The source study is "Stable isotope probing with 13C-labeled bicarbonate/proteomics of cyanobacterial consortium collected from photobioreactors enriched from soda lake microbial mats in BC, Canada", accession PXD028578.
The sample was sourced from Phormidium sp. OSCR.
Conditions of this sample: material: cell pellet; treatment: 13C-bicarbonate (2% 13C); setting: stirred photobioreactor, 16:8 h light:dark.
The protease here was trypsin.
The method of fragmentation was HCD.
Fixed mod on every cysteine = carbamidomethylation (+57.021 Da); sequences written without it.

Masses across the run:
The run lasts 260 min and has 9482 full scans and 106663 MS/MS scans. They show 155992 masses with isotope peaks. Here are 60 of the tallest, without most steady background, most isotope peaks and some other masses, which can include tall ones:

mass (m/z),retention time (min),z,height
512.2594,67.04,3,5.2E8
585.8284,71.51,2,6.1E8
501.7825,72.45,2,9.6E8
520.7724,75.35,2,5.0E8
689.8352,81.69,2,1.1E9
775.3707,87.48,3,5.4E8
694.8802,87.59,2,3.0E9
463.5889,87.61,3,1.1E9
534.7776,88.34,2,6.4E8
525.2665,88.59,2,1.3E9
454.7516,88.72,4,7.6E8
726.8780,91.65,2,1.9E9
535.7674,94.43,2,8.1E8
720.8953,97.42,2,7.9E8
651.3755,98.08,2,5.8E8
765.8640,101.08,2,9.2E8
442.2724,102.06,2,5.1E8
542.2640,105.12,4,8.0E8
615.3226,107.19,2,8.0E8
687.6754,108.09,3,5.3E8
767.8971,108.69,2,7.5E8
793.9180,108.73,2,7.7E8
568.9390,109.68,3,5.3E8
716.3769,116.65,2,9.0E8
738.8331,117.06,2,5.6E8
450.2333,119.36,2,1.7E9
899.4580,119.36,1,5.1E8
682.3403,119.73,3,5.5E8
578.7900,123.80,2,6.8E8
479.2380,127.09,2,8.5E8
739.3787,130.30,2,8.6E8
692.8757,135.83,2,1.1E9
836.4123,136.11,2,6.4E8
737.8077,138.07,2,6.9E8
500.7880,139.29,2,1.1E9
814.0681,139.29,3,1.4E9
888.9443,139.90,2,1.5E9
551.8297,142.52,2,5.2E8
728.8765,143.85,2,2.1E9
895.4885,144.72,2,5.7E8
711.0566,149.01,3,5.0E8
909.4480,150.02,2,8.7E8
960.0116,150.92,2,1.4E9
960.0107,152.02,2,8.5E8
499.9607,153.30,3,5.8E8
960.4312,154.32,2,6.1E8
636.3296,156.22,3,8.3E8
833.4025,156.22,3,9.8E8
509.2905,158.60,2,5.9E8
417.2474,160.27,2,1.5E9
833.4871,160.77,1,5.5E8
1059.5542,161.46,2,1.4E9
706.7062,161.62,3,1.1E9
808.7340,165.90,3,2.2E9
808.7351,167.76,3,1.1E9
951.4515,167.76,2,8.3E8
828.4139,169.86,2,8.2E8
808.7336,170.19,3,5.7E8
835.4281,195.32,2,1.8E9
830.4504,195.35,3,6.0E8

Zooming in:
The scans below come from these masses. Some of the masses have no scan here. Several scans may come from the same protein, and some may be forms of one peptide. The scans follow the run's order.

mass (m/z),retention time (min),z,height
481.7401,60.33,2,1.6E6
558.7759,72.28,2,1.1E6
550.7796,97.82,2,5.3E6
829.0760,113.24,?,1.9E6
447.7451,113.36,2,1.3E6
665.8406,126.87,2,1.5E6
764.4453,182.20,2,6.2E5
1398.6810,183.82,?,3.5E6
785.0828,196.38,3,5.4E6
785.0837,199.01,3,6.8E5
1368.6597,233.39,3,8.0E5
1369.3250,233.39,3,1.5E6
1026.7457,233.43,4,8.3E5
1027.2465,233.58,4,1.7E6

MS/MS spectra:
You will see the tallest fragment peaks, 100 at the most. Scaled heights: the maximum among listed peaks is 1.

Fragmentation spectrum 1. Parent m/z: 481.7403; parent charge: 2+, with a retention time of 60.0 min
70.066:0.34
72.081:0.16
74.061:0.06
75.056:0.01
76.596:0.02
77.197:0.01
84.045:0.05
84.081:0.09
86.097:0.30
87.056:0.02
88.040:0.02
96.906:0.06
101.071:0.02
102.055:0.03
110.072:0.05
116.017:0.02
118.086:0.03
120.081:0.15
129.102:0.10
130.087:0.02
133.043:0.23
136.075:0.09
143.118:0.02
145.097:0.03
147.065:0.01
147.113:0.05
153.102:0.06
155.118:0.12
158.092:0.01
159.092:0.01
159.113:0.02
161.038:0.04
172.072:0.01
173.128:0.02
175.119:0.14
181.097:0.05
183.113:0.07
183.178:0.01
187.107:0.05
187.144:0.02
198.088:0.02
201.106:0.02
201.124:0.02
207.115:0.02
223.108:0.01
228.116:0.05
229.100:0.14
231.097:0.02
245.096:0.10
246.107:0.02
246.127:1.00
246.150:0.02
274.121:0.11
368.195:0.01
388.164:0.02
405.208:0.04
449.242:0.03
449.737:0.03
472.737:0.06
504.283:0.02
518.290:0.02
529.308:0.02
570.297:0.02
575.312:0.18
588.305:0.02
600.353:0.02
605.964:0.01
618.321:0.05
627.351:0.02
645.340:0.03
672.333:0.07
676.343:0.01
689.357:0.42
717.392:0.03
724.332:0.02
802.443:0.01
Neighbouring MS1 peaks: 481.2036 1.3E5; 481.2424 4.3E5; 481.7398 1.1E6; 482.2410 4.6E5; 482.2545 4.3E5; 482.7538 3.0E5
Proposed peptide: CLNGLRET (confident, 99%)
Fragment annotation: y(3) at 405.208, y(4) at 518.290, y(5) at 575.312, y(6) at 689.357, y(7) at 802.443, b(2) at 274.121, b(3) at 388.164, y(1)-H2O at 102.055, y(2)-H2O at 231.097, y(6)-NH3 at 672.333, a(1) at 133.043, a(2) at 246.127, parent-H2O 2+ at 472.737, internal NG at 172.072, Imm-T at 74.061, Imm-E-H2O at 84.045, Imm-L/I at 86.097, Imm-N at 87.056

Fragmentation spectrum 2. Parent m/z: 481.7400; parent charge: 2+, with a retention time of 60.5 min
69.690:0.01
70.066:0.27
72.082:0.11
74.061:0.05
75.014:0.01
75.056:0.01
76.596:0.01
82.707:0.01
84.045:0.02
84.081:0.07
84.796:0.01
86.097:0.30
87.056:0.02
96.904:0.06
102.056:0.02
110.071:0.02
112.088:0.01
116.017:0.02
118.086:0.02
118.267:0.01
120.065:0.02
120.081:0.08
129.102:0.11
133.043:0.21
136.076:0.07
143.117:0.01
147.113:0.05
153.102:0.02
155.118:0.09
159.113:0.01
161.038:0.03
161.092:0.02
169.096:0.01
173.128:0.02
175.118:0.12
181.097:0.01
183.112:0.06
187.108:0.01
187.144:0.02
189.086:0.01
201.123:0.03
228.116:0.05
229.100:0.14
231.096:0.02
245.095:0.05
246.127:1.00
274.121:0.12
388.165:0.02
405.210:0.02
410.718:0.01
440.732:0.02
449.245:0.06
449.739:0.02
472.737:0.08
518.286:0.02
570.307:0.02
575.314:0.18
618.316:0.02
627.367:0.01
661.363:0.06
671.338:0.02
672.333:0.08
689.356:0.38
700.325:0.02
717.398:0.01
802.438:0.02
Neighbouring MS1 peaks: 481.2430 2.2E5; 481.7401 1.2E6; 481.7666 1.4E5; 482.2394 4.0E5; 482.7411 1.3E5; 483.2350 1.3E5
Same precursor as scan 1. The peaks in common include that scan's b(2), b(3), y(3), y(4), y(5), y(6) and y(7).
Proposed peptide: CLNGLRET (confident, 99%)
Fragment annotation: y(1) at 120.065, y(3) at 405.210, y(4) at 518.286, y(5) at 575.314, y(6) at 689.356, y(7) at 802.438, b(2) at 274.121, b(3) at 388.165, y(1)-H2O at 102.056, y(2)-H2O at 231.096, y(6)-H2O at 671.338, y(6)-NH3 at 672.333, a(1) at 133.043, a(2) at 246.127, parent-H2O 2+ at 472.737, Imm-T at 74.061, Imm-E-H2O at 84.045, Imm-L/I at 86.097, Imm-N at 87.056, Imm-R-NH3 at 112.088

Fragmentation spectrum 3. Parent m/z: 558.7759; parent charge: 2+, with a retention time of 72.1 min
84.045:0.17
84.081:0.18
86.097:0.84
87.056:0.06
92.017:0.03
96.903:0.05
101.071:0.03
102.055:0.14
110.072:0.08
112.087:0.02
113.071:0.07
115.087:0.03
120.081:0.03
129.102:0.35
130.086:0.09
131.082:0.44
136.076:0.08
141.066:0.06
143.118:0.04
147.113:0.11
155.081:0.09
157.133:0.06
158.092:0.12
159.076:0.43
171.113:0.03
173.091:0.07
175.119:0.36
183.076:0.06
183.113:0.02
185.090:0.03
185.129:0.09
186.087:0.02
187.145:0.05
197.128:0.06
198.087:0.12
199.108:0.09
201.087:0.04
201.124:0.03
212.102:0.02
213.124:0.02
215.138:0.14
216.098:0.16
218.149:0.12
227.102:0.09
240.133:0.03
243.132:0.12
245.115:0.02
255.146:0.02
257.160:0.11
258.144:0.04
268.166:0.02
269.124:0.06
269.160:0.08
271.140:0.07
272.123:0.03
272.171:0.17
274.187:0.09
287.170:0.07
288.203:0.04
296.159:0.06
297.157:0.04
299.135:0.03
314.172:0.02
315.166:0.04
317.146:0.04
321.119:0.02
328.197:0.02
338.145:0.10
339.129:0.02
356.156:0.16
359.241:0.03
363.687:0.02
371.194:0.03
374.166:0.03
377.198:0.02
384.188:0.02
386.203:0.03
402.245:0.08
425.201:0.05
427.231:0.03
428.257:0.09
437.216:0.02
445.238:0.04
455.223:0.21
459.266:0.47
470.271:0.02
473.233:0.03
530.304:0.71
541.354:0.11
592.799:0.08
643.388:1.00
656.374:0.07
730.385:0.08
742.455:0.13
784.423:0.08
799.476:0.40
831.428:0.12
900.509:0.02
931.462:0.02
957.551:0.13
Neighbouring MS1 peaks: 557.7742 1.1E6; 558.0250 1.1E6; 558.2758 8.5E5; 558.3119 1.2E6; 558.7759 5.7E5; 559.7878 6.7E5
Proposed peptide: NAM[+15.9949]QDLGVPR (confident, 98%)
Fragment annotation: y(1) at 175.119, y(2) at 272.171, y(4) at 428.257, y(5) at 541.354, y(6) at 656.374, y(7) at 784.423, y(8) at 931.462, b(2) at 186.087, y(2)-NH3 at 255.146, b(3)-CH4SO at 269.124, a(1) at 87.056, a(2) at 158.092, Imm-Q-NH3 at 84.045, Imm-L/I at 86.097, Imm-Q at 101.071, Imm-R-NH3 at 112.087

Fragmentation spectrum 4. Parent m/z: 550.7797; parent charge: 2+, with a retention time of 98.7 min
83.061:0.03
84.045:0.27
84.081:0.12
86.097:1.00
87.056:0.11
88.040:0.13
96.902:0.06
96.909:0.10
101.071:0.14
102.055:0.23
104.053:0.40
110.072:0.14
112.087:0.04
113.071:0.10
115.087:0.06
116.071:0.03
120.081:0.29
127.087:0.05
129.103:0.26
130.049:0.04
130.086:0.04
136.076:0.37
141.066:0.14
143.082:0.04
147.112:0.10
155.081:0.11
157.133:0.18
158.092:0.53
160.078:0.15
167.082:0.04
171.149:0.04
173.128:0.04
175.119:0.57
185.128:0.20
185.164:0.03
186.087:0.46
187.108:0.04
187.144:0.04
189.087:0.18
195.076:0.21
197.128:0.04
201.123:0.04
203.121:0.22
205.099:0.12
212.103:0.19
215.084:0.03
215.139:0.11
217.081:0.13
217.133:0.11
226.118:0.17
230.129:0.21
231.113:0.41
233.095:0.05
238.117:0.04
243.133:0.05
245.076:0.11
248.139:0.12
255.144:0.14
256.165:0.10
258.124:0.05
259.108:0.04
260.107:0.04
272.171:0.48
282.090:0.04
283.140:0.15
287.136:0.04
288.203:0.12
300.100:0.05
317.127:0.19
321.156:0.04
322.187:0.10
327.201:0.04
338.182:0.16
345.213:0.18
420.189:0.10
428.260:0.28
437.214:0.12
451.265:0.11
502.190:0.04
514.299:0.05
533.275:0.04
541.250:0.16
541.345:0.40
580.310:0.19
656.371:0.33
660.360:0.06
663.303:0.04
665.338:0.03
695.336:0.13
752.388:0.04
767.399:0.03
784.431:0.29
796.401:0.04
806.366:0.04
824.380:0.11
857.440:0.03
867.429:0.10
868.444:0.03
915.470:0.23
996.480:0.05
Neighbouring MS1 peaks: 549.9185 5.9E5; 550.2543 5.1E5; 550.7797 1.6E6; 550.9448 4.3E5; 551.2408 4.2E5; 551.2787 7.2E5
Relative to scan 3, this peptide measures about 15.99 Da lighter. Shared peaks include that scan's b(2), y(1), y(2), y(4), y(5), y(6) and y(7). Shifted by that mass: that scan's y(8) to 915.470.
Proposed peptide: NAMQDLGVPR (confident, 99%)
Fragment annotation: y(1) at 175.119, y(2) at 272.171, y(4) at 428.260, y(5) at 541.345, y(6) at 656.371, y(7) at 784.431, y(8) at 915.470, b(2) at 186.087, b(3) at 317.127, y(2)-NH3 at 255.144, y(7)-NH3 at 767.399, b(3)-NH3 at 300.100, a(1) at 87.056, a(2) at 158.092, Imm-Q-NH3 at 84.045, Imm-L/I at 86.097, Imm-D at 88.040, Imm-Q at 101.071, Imm-M at 104.053, Imm-R-NH3 at 112.087

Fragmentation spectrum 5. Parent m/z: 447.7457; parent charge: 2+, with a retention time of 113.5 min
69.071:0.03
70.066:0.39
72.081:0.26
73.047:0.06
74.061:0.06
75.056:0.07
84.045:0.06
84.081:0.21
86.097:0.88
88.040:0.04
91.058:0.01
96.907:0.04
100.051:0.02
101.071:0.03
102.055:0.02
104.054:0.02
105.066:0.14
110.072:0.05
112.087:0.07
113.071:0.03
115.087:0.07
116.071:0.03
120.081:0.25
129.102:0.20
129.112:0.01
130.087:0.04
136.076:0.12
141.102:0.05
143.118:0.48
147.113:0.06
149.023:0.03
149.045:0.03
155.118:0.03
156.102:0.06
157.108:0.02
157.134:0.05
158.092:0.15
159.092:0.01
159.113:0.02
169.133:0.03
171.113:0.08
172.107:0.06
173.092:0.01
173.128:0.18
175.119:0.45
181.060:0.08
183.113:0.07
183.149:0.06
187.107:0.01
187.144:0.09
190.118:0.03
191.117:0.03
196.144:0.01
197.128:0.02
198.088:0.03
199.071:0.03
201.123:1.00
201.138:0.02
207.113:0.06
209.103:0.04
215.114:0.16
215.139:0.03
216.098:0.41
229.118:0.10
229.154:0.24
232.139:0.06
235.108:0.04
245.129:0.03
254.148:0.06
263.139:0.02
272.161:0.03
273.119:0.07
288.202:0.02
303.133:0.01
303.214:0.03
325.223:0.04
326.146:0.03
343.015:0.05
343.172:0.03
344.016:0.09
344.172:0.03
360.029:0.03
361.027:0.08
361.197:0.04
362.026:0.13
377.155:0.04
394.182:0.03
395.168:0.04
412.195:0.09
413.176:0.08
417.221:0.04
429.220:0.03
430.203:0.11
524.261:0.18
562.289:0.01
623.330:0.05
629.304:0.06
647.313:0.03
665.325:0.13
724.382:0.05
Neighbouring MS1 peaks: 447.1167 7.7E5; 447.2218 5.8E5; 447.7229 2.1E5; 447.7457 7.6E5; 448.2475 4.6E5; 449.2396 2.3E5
Proposed peptide: GITVYWR (fairly confident, 90%)
Fragment annotation: y(1) at 175.119, y(2) at 361.197, y(3) at 524.261, y(4) at 623.330, y(5) at 724.382, b(2) at 171.113, b(3) at 272.161, y(1)-H2O at 157.108, y(1)-NH3 at 158.092, y(2)-NH3 at 344.172, b(3)-H2O at 254.148, a(2) at 143.118, Imm-V at 72.081, Imm-T at 74.061, Imm-L/I at 86.097, Imm-R-NH3 at 112.087, Imm-R at 129.112, Imm-Y at 136.076, Imm-W at 159.092

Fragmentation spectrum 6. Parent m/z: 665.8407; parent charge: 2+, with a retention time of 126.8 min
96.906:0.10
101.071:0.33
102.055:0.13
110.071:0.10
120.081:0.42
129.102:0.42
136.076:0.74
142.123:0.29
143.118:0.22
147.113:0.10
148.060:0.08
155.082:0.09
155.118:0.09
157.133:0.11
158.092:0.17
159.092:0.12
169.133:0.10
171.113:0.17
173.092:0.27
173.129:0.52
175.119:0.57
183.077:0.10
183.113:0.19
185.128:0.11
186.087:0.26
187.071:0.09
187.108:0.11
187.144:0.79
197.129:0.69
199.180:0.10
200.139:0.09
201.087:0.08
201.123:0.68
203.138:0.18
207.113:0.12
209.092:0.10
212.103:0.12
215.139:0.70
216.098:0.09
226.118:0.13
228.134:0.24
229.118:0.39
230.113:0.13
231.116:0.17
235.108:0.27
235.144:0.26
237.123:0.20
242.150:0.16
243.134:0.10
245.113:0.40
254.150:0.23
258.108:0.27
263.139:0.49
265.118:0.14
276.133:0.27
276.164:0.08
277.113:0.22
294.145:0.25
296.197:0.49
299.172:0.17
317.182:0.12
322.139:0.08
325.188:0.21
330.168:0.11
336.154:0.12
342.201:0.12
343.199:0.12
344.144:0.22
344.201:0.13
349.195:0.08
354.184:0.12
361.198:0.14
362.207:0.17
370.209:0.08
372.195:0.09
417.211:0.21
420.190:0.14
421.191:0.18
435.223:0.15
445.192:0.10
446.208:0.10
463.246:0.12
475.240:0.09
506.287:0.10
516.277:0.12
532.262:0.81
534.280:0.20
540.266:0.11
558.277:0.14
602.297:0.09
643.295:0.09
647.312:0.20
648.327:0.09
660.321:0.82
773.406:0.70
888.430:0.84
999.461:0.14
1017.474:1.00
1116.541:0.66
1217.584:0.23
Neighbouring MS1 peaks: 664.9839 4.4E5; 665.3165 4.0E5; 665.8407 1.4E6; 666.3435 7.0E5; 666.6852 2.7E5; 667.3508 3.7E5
Proposed peptide: no reliable match

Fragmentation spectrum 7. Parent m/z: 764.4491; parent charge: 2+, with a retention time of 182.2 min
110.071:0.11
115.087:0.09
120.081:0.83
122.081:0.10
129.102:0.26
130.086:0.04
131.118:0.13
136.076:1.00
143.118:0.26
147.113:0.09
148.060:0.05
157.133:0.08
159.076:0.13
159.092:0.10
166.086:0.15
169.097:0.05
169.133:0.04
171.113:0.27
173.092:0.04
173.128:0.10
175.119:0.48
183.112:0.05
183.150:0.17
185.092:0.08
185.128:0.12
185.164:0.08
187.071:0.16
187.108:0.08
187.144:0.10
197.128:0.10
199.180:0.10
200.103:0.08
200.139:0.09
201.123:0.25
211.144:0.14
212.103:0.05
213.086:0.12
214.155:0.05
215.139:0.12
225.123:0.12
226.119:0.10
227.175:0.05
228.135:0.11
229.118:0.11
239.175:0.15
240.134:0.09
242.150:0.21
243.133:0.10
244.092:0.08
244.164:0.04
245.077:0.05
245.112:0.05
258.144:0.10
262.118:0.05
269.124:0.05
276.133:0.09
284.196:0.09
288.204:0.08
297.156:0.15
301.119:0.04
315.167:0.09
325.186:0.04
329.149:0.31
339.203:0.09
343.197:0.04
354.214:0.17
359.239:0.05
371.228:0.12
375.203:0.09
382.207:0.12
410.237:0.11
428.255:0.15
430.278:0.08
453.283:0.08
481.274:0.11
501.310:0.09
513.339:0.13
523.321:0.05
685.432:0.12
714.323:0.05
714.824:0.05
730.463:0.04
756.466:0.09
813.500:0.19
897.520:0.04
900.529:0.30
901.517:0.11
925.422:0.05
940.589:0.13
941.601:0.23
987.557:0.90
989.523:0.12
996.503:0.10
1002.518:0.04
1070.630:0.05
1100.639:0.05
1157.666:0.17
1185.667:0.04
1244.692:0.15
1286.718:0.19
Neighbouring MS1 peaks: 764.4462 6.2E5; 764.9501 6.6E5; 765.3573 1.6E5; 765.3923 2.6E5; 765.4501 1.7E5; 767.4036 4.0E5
Proposed peptide: GLLSGISSGAALAAAIR (confident, 99%)
Fragment annotation: y(1) at 175.119, y(2) at 288.204, y(3) at 359.239, y(4) at 430.278, y(5) at 501.310, y(7) at 685.432, y(8) at 756.466, y(9) at 813.500, y(10) at 900.529, y(11) at 987.557, y(12) at 1100.639, y(13) at 1157.666, y(14) at 1244.692, b(2) at 171.113, b(3) at 284.196, b(4) at 371.228, b(5) at 428.255, b(5)-H2O at 410.237, b(6)-H2O at 523.321, a(2) at 143.118, internal GAA at 200.103, internal LSG-H2O at 240.134, internal LSG at 258.144

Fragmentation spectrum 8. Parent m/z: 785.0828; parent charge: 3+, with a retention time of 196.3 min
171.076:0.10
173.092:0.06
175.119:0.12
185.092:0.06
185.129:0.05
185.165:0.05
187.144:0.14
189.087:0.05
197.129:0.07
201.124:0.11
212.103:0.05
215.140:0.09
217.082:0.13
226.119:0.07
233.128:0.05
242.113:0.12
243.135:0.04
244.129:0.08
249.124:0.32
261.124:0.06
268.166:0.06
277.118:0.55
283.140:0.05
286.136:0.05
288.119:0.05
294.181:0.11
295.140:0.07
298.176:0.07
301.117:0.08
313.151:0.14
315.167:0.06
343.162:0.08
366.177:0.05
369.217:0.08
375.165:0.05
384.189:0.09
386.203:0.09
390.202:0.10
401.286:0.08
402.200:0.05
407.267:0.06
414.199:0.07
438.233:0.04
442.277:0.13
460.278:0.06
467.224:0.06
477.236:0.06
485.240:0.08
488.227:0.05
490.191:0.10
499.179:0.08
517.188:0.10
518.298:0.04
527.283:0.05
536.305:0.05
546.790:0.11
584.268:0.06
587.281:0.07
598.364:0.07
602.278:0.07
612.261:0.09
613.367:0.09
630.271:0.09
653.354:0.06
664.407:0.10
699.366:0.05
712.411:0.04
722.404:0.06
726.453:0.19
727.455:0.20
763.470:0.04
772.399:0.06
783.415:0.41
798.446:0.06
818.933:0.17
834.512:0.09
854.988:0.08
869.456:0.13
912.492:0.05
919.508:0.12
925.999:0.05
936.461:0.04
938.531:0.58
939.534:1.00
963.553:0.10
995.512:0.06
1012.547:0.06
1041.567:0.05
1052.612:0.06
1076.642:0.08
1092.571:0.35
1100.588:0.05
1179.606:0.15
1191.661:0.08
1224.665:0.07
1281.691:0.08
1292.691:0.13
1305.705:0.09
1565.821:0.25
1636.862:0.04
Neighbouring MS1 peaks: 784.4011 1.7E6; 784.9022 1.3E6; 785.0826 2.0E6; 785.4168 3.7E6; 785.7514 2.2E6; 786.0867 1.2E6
Proposed peptide: AATSATLTAPYNDLEAVKELFK (confident, 99%)
Fragment annotation: y(2) at 294.181, y(3) at 407.267, y(4) at 536.305, y(5) at 664.407, y(6) at 763.470, y(7) at 834.512, y(8) at 963.553, y(9) at 1076.642, y(10) at 1191.661, y(11) at 1305.705, y(11) 2+ at 653.354, y(13) at 1565.821, y(13) 2+ at 783.415, y(14) at 1636.862, y(14) 2+ at 818.933, y(15) 2+ at 869.456, y(16) 2+ at 925.999, b(3) at 244.129, b(5) at 402.200, y(4)-H2O at 518.298, b(3)-H2O at 226.119, b(4)-H2O at 313.151, b(5)-H2O at 384.189, b(6)-H2O at 485.240, b(8)-H2O at 699.366, internal NDL at 343.162, internal PYN at 375.165, internal ELF at 390.202, internal PYND at 490.191

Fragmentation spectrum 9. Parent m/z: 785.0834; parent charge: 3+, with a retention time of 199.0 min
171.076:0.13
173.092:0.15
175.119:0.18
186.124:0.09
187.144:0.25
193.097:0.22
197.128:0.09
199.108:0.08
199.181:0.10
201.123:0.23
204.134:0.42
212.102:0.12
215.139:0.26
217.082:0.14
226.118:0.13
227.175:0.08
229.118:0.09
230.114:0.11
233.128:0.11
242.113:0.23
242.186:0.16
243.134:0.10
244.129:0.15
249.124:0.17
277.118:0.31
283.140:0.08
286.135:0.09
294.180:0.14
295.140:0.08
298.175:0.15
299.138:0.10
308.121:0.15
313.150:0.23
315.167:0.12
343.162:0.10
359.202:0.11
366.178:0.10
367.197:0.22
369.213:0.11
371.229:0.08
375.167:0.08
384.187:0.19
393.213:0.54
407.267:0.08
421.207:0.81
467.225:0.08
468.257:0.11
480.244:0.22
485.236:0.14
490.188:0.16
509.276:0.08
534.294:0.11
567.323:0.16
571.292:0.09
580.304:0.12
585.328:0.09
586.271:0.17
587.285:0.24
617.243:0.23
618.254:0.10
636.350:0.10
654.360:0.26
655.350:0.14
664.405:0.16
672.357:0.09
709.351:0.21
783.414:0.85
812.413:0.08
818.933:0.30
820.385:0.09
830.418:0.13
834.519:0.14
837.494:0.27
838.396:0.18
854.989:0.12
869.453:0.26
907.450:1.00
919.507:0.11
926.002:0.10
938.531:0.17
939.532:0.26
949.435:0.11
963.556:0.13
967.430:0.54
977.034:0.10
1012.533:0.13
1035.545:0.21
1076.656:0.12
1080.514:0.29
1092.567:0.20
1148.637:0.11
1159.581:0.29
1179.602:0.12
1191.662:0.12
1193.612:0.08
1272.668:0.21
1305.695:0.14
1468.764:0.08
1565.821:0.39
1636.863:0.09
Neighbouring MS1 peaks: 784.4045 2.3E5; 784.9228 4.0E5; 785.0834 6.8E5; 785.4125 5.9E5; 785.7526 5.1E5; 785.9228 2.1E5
Same precursor as scan 8, but 3 min later. Recurring here: scan 8's y(10), y(11), y(13), y(13) 2+, y(14), y(14) 2+, y(15) 2+ and y(16) 2+.
Proposed peptide: AATSATLTAPYNDLEAVKELFK (confident, 99%)
Fragment annotation: y(2) at 294.180, y(3) at 407.267, y(3) 2+ at 204.134, y(5) at 664.405, y(7) at 834.519, y(8) at 963.556, y(9) at 1076.656, y(10) at 1191.662, y(11) at 1305.695, y(12) at 1468.764, y(13) at 1565.821, y(13) 2+ at 783.414, y(14) at 1636.863, y(14) 2+ at 818.933, y(15) 2+ at 869.453, y(16) 2+ at 926.002, b(3) at 244.129, b(3)-H2O at 226.118, b(4)-H2O at 313.150, b(5)-H2O at 384.187, b(6)-H2O at 485.236, internal NDL at 343.162, internal KEL at 371.229, internal PYN at 375.167

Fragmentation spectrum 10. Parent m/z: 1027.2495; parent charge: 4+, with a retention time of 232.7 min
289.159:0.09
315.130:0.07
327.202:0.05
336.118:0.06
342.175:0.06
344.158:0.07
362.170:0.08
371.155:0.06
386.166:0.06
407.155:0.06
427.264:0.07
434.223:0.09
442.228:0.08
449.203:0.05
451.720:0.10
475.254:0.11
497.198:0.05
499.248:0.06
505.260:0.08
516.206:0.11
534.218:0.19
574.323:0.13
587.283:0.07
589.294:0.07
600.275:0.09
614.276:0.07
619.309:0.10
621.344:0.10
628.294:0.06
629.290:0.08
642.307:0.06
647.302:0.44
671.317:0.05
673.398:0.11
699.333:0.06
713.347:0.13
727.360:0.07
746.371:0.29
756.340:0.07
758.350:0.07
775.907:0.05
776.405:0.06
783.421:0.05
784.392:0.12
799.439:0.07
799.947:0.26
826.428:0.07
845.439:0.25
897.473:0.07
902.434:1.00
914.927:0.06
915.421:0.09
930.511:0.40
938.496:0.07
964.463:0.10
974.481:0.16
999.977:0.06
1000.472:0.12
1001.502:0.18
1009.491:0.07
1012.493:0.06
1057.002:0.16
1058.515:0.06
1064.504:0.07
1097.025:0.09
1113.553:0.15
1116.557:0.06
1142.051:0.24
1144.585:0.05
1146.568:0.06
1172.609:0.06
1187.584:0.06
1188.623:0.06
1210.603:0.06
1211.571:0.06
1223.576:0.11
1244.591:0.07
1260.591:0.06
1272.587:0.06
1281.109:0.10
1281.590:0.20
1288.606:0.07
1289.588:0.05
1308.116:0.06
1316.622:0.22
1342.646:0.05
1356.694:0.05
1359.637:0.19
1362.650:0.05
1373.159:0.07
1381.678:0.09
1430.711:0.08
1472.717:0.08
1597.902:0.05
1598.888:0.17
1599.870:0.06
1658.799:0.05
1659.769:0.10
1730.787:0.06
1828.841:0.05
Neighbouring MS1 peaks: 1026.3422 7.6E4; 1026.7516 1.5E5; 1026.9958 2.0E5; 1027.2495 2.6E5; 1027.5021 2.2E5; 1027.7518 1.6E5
Proposed peptide: GDPTYIVVEGEQAIADYGLNAVCTHLGCVVPWNASAEK isolated at M+2 (fairly confident, 90%)
Fragment annotation: y(4) at 434.223, y(5) at 505.260, y(6) at 619.309, y(8) at 902.434, y(8) 2+ at 451.720, y(9) at 1001.502, y(11) at 1260.591, y(13) at 1430.711, y(14) 2+ at 784.392, y(16) at 1828.841, y(16) 2+ at 914.927, y(17) 2+ at 964.463, y(18) 2+ at 999.977, y(19) 2+ at 1057.002, y(20) 2+ at 1113.553, y(21) 2+ at 1142.051, y(22) 2+ at 1223.576, y(23) 2+ at 1281.109, y(24) 2+ at 1316.622, y(25) 2+ at 1373.159, b(4) at 371.155, b(5) at 534.218, b(6) at 647.302, b(7) at 746.371, b(8) at 845.439, b(9) at 974.481, b(12) at 1288.606, b(13) at 1359.637, b(14) at 1472.717, b(16) at 1658.799, y(23)-NH3 2+ at 1272.587, y(24)-NH3 2+ at 1308.116, b(5)-H2O at 516.206, b(6)-H2O at 629.290, internal GEQ at 315.130, internal DYG at 336.118, internal NASA at 344.158, internal PTY at 362.170, internal GEQA at 386.166, internal ADYG at 407.155, internal EQAI at 442.228, internal DYGL at 449.203, internal PTYI at 475.254, internal PTYIV at 574.323, y(16) 2+ iso1 at 915.421, y(18) 2+ iso1 at 1000.472

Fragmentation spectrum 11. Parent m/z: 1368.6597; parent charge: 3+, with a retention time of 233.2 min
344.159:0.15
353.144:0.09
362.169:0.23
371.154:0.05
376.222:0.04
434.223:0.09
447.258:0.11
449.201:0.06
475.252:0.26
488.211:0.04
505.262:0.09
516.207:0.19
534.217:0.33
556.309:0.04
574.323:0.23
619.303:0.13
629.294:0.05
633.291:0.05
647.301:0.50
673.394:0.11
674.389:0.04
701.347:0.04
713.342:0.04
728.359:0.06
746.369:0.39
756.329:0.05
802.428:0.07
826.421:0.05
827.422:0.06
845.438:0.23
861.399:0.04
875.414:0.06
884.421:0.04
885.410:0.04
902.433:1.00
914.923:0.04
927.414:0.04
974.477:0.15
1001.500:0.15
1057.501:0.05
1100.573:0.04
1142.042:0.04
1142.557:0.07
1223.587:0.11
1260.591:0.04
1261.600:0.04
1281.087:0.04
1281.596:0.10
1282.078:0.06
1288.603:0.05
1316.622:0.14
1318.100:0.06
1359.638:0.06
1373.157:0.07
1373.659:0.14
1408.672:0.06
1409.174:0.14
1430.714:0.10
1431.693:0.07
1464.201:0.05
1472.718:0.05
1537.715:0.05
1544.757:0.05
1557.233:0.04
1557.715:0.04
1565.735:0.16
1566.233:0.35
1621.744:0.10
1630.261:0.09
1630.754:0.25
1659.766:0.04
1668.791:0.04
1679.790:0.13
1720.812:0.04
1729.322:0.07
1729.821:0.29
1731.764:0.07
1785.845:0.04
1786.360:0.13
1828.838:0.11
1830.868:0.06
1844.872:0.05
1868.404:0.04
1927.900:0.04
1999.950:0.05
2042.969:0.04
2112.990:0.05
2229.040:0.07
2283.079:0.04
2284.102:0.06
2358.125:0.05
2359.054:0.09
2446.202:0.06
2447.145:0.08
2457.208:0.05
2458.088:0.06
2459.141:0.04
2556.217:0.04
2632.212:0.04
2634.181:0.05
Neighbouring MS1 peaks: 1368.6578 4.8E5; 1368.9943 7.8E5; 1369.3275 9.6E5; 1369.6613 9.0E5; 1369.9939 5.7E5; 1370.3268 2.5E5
Proposed peptide: GDPTYIVVEGEQAIADYGLNAVCTHLGCVVPWNASAEK (confident, 99%)
Fragment annotation: y(4) at 434.223, y(5) at 505.262, y(6) at 619.303, y(8) at 902.433, y(9) at 1001.500, y(10) at 1100.573, y(11) at 1260.591, y(13) at 1430.714, y(15) at 1668.791, y(16) at 1828.838, y(16) 2+ at 914.923, y(17) at 1927.900, y(19) at 2112.990, y(21) at 2283.079, y(21) 2+ at 1142.042, y(22) 2+ at 1223.587, y(23) 2+ at 1281.087, y(24) at 2632.212, y(24) 2+ at 1316.622, y(25) 2+ at 1373.157, y(26) 2+ at 1408.672, y(29) 2+ at 1565.735, y(30) 2+ at 1630.261, y(31) 2+ at 1679.790, y(32) 2+ at 1729.322, y(33) 2+ at 1785.845, b(4) at 371.154, b(5) at 534.217, b(6) at 647.301, b(7) at 746.369, b(8) at 845.438, b(9) at 974.477, b(12) at 1288.603, b(13) at 1359.638, b(14) at 1472.718, y(8)-H2O at 884.421, y(8)-NH3 at 885.410, y(27)-NH3 2+ at 1464.201, y(29)-NH3 2+ at 1557.233, y(30)-NH3 2+ at 1621.744, y(32)-NH3 2+ at 1720.812, b(4)-H2O at 353.144, b(5)-H2O at 516.207, b(6)-H2O at 629.294, b(7)-H2O at 728.359, b(8)-H2O at 827.422, internal PTY-H2O at 344.159, internal PTY at 362.169, internal YIV at 376.222, internal DYGL at 449.201, internal PTYI at 475.252, internal PTYIV at 574.323, internal PTYIVV at 673.394, y(11) iso1 at 1261.600, y(23) 2+ iso1 at 1281.596, y(25) 2+ iso1 at 1373.659, y(26) 2+ iso1 at 1409.174, y(29) 2+ iso1 at 1566.233, y(30) 2+ iso1 at 1630.754, y(33) 2+ iso1 at 1786.360, y(21) iso1 at 2284.102

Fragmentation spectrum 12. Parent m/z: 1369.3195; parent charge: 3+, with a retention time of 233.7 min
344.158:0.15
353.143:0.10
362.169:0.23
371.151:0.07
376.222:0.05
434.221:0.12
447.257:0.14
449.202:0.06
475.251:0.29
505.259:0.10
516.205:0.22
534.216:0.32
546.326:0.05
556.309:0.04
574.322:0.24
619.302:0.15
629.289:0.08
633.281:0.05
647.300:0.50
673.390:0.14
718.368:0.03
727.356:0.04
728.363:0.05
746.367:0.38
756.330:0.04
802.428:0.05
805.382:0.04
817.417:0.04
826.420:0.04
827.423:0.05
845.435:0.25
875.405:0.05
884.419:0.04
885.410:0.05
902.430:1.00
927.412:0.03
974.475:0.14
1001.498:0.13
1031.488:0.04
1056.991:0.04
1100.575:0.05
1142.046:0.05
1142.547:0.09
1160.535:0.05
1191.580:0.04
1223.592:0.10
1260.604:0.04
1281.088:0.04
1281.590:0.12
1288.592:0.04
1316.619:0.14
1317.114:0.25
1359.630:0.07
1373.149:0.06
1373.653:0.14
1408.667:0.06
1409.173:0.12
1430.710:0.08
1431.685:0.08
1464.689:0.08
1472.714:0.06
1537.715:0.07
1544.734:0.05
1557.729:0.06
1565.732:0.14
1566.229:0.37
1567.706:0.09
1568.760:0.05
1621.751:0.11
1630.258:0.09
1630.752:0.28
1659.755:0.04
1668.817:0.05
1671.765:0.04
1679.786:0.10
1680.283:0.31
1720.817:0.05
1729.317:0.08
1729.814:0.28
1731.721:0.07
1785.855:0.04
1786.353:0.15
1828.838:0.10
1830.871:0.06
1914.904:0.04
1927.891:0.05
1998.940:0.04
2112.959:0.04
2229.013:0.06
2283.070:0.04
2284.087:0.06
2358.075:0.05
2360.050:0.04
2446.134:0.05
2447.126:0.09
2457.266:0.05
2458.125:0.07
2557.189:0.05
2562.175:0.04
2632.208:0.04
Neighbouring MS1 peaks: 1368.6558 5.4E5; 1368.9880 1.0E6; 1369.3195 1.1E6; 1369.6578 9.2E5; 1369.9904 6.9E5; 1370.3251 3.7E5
Proposed peptide: GDPTYIVVEGEQAIADYGLNAVCTHLGCVVPWNASAEK isolated at M+2 (fairly confident, 95%)
Fragment annotation: y(4) at 434.221, y(5) at 505.259, y(6) at 619.302, y(7) at 805.382, y(8) at 902.430, y(9) at 1001.498, y(10) at 1100.575, y(11) at 1260.604, y(13) at 1430.710, y(15) at 1668.817, y(16) at 1828.838, y(17) at 1927.891, y(18) at 1998.940, y(19) at 2112.959, y(19) 2+ at 1056.991, y(21) at 2283.070, y(21) 2+ at 1142.046, y(22) at 2446.134, y(22) 2+ at 1223.592, y(23) 2+ at 1281.088, y(24) at 2632.208, y(24) 2+ at 1316.619, y(25) 2+ at 1373.149, y(26) 2+ at 1408.667, y(29) 2+ at 1565.732, y(30) 2+ at 1630.258, y(31) 2+ at 1679.786, y(32) 2+ at 1729.317, y(33) 2+ at 1785.855, b(4) at 371.151, b(5) at 534.216, b(6) at 647.300, b(7) at 746.367, b(8) at 845.435, b(9) at 974.475, b(10) at 1031.488, b(11) at 1160.535, b(12) at 1288.592, b(13) at 1359.630, b(14) at 1472.714, b(36) 2+ at 1914.904, y(8)-H2O at 884.419, y(8)-NH3 at 885.410, y(30)-NH3 2+ at 1621.751, y(32)-NH3 2+ at 1720.817, b(4)-H2O at 353.143, b(5)-H2O at 516.205, b(6)-H2O at 629.289, b(7)-H2O at 728.363, b(8)-H2O at 827.423, a(7) at 718.368, internal PTY-H2O at 344.158, internal PTY at 362.169, internal YIV at 376.222, internal DYGL at 449.202, internal PTYI at 475.251, internal PTYIV at 574.322, internal PTYIVV at 673.390, y(21) 2+ iso1 at 1142.547, y(23) 2+ iso1 at 1281.590, y(24) 2+ iso1 at 1317.114, y(25) 2+ iso1 at 1373.653, y(26) 2+ iso1 at 1409.173, y(29) 2+ iso1 at 1566.229, y(30) 2+ iso1 at 1630.752, y(31) 2+ iso1 at 1680.283, y(32) 2+ iso1 at 1729.814, y(33) 2+ iso1 at 1786.353, y(21) iso1 at 2284.087, y(22) iso1 at 2447.126

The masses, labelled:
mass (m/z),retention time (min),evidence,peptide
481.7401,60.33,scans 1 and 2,CLNGLRET
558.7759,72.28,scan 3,NAM[+15.9949]QDLGVPR
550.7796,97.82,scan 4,NAMQDLGVPR
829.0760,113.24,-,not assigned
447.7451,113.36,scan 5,GITVYWR
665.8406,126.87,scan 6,not assigned
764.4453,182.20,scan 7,GLLSGISSGAALAAAIR
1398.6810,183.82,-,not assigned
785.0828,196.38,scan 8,AATSATLTAPYNDLEAVKELFK
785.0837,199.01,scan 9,AATSATLTAPYNDLEAVKELFK
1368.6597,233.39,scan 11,GDPTYIVVEGEQAIADYGLNAVCTHLGCVVPWNASAEK
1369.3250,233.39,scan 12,GDPTYIVVEGEQAIADYGLNAVCTHLGCVVPWNASAEK isolated at M+2
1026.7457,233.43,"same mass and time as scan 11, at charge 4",GDPTYIVVEGEQAIADYGLNAVCTHLGCVVPWNASAEK
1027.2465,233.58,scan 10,GDPTYIVVEGEQAIADYGLNAVCTHLGCVVPWNASAEK isolated at M+2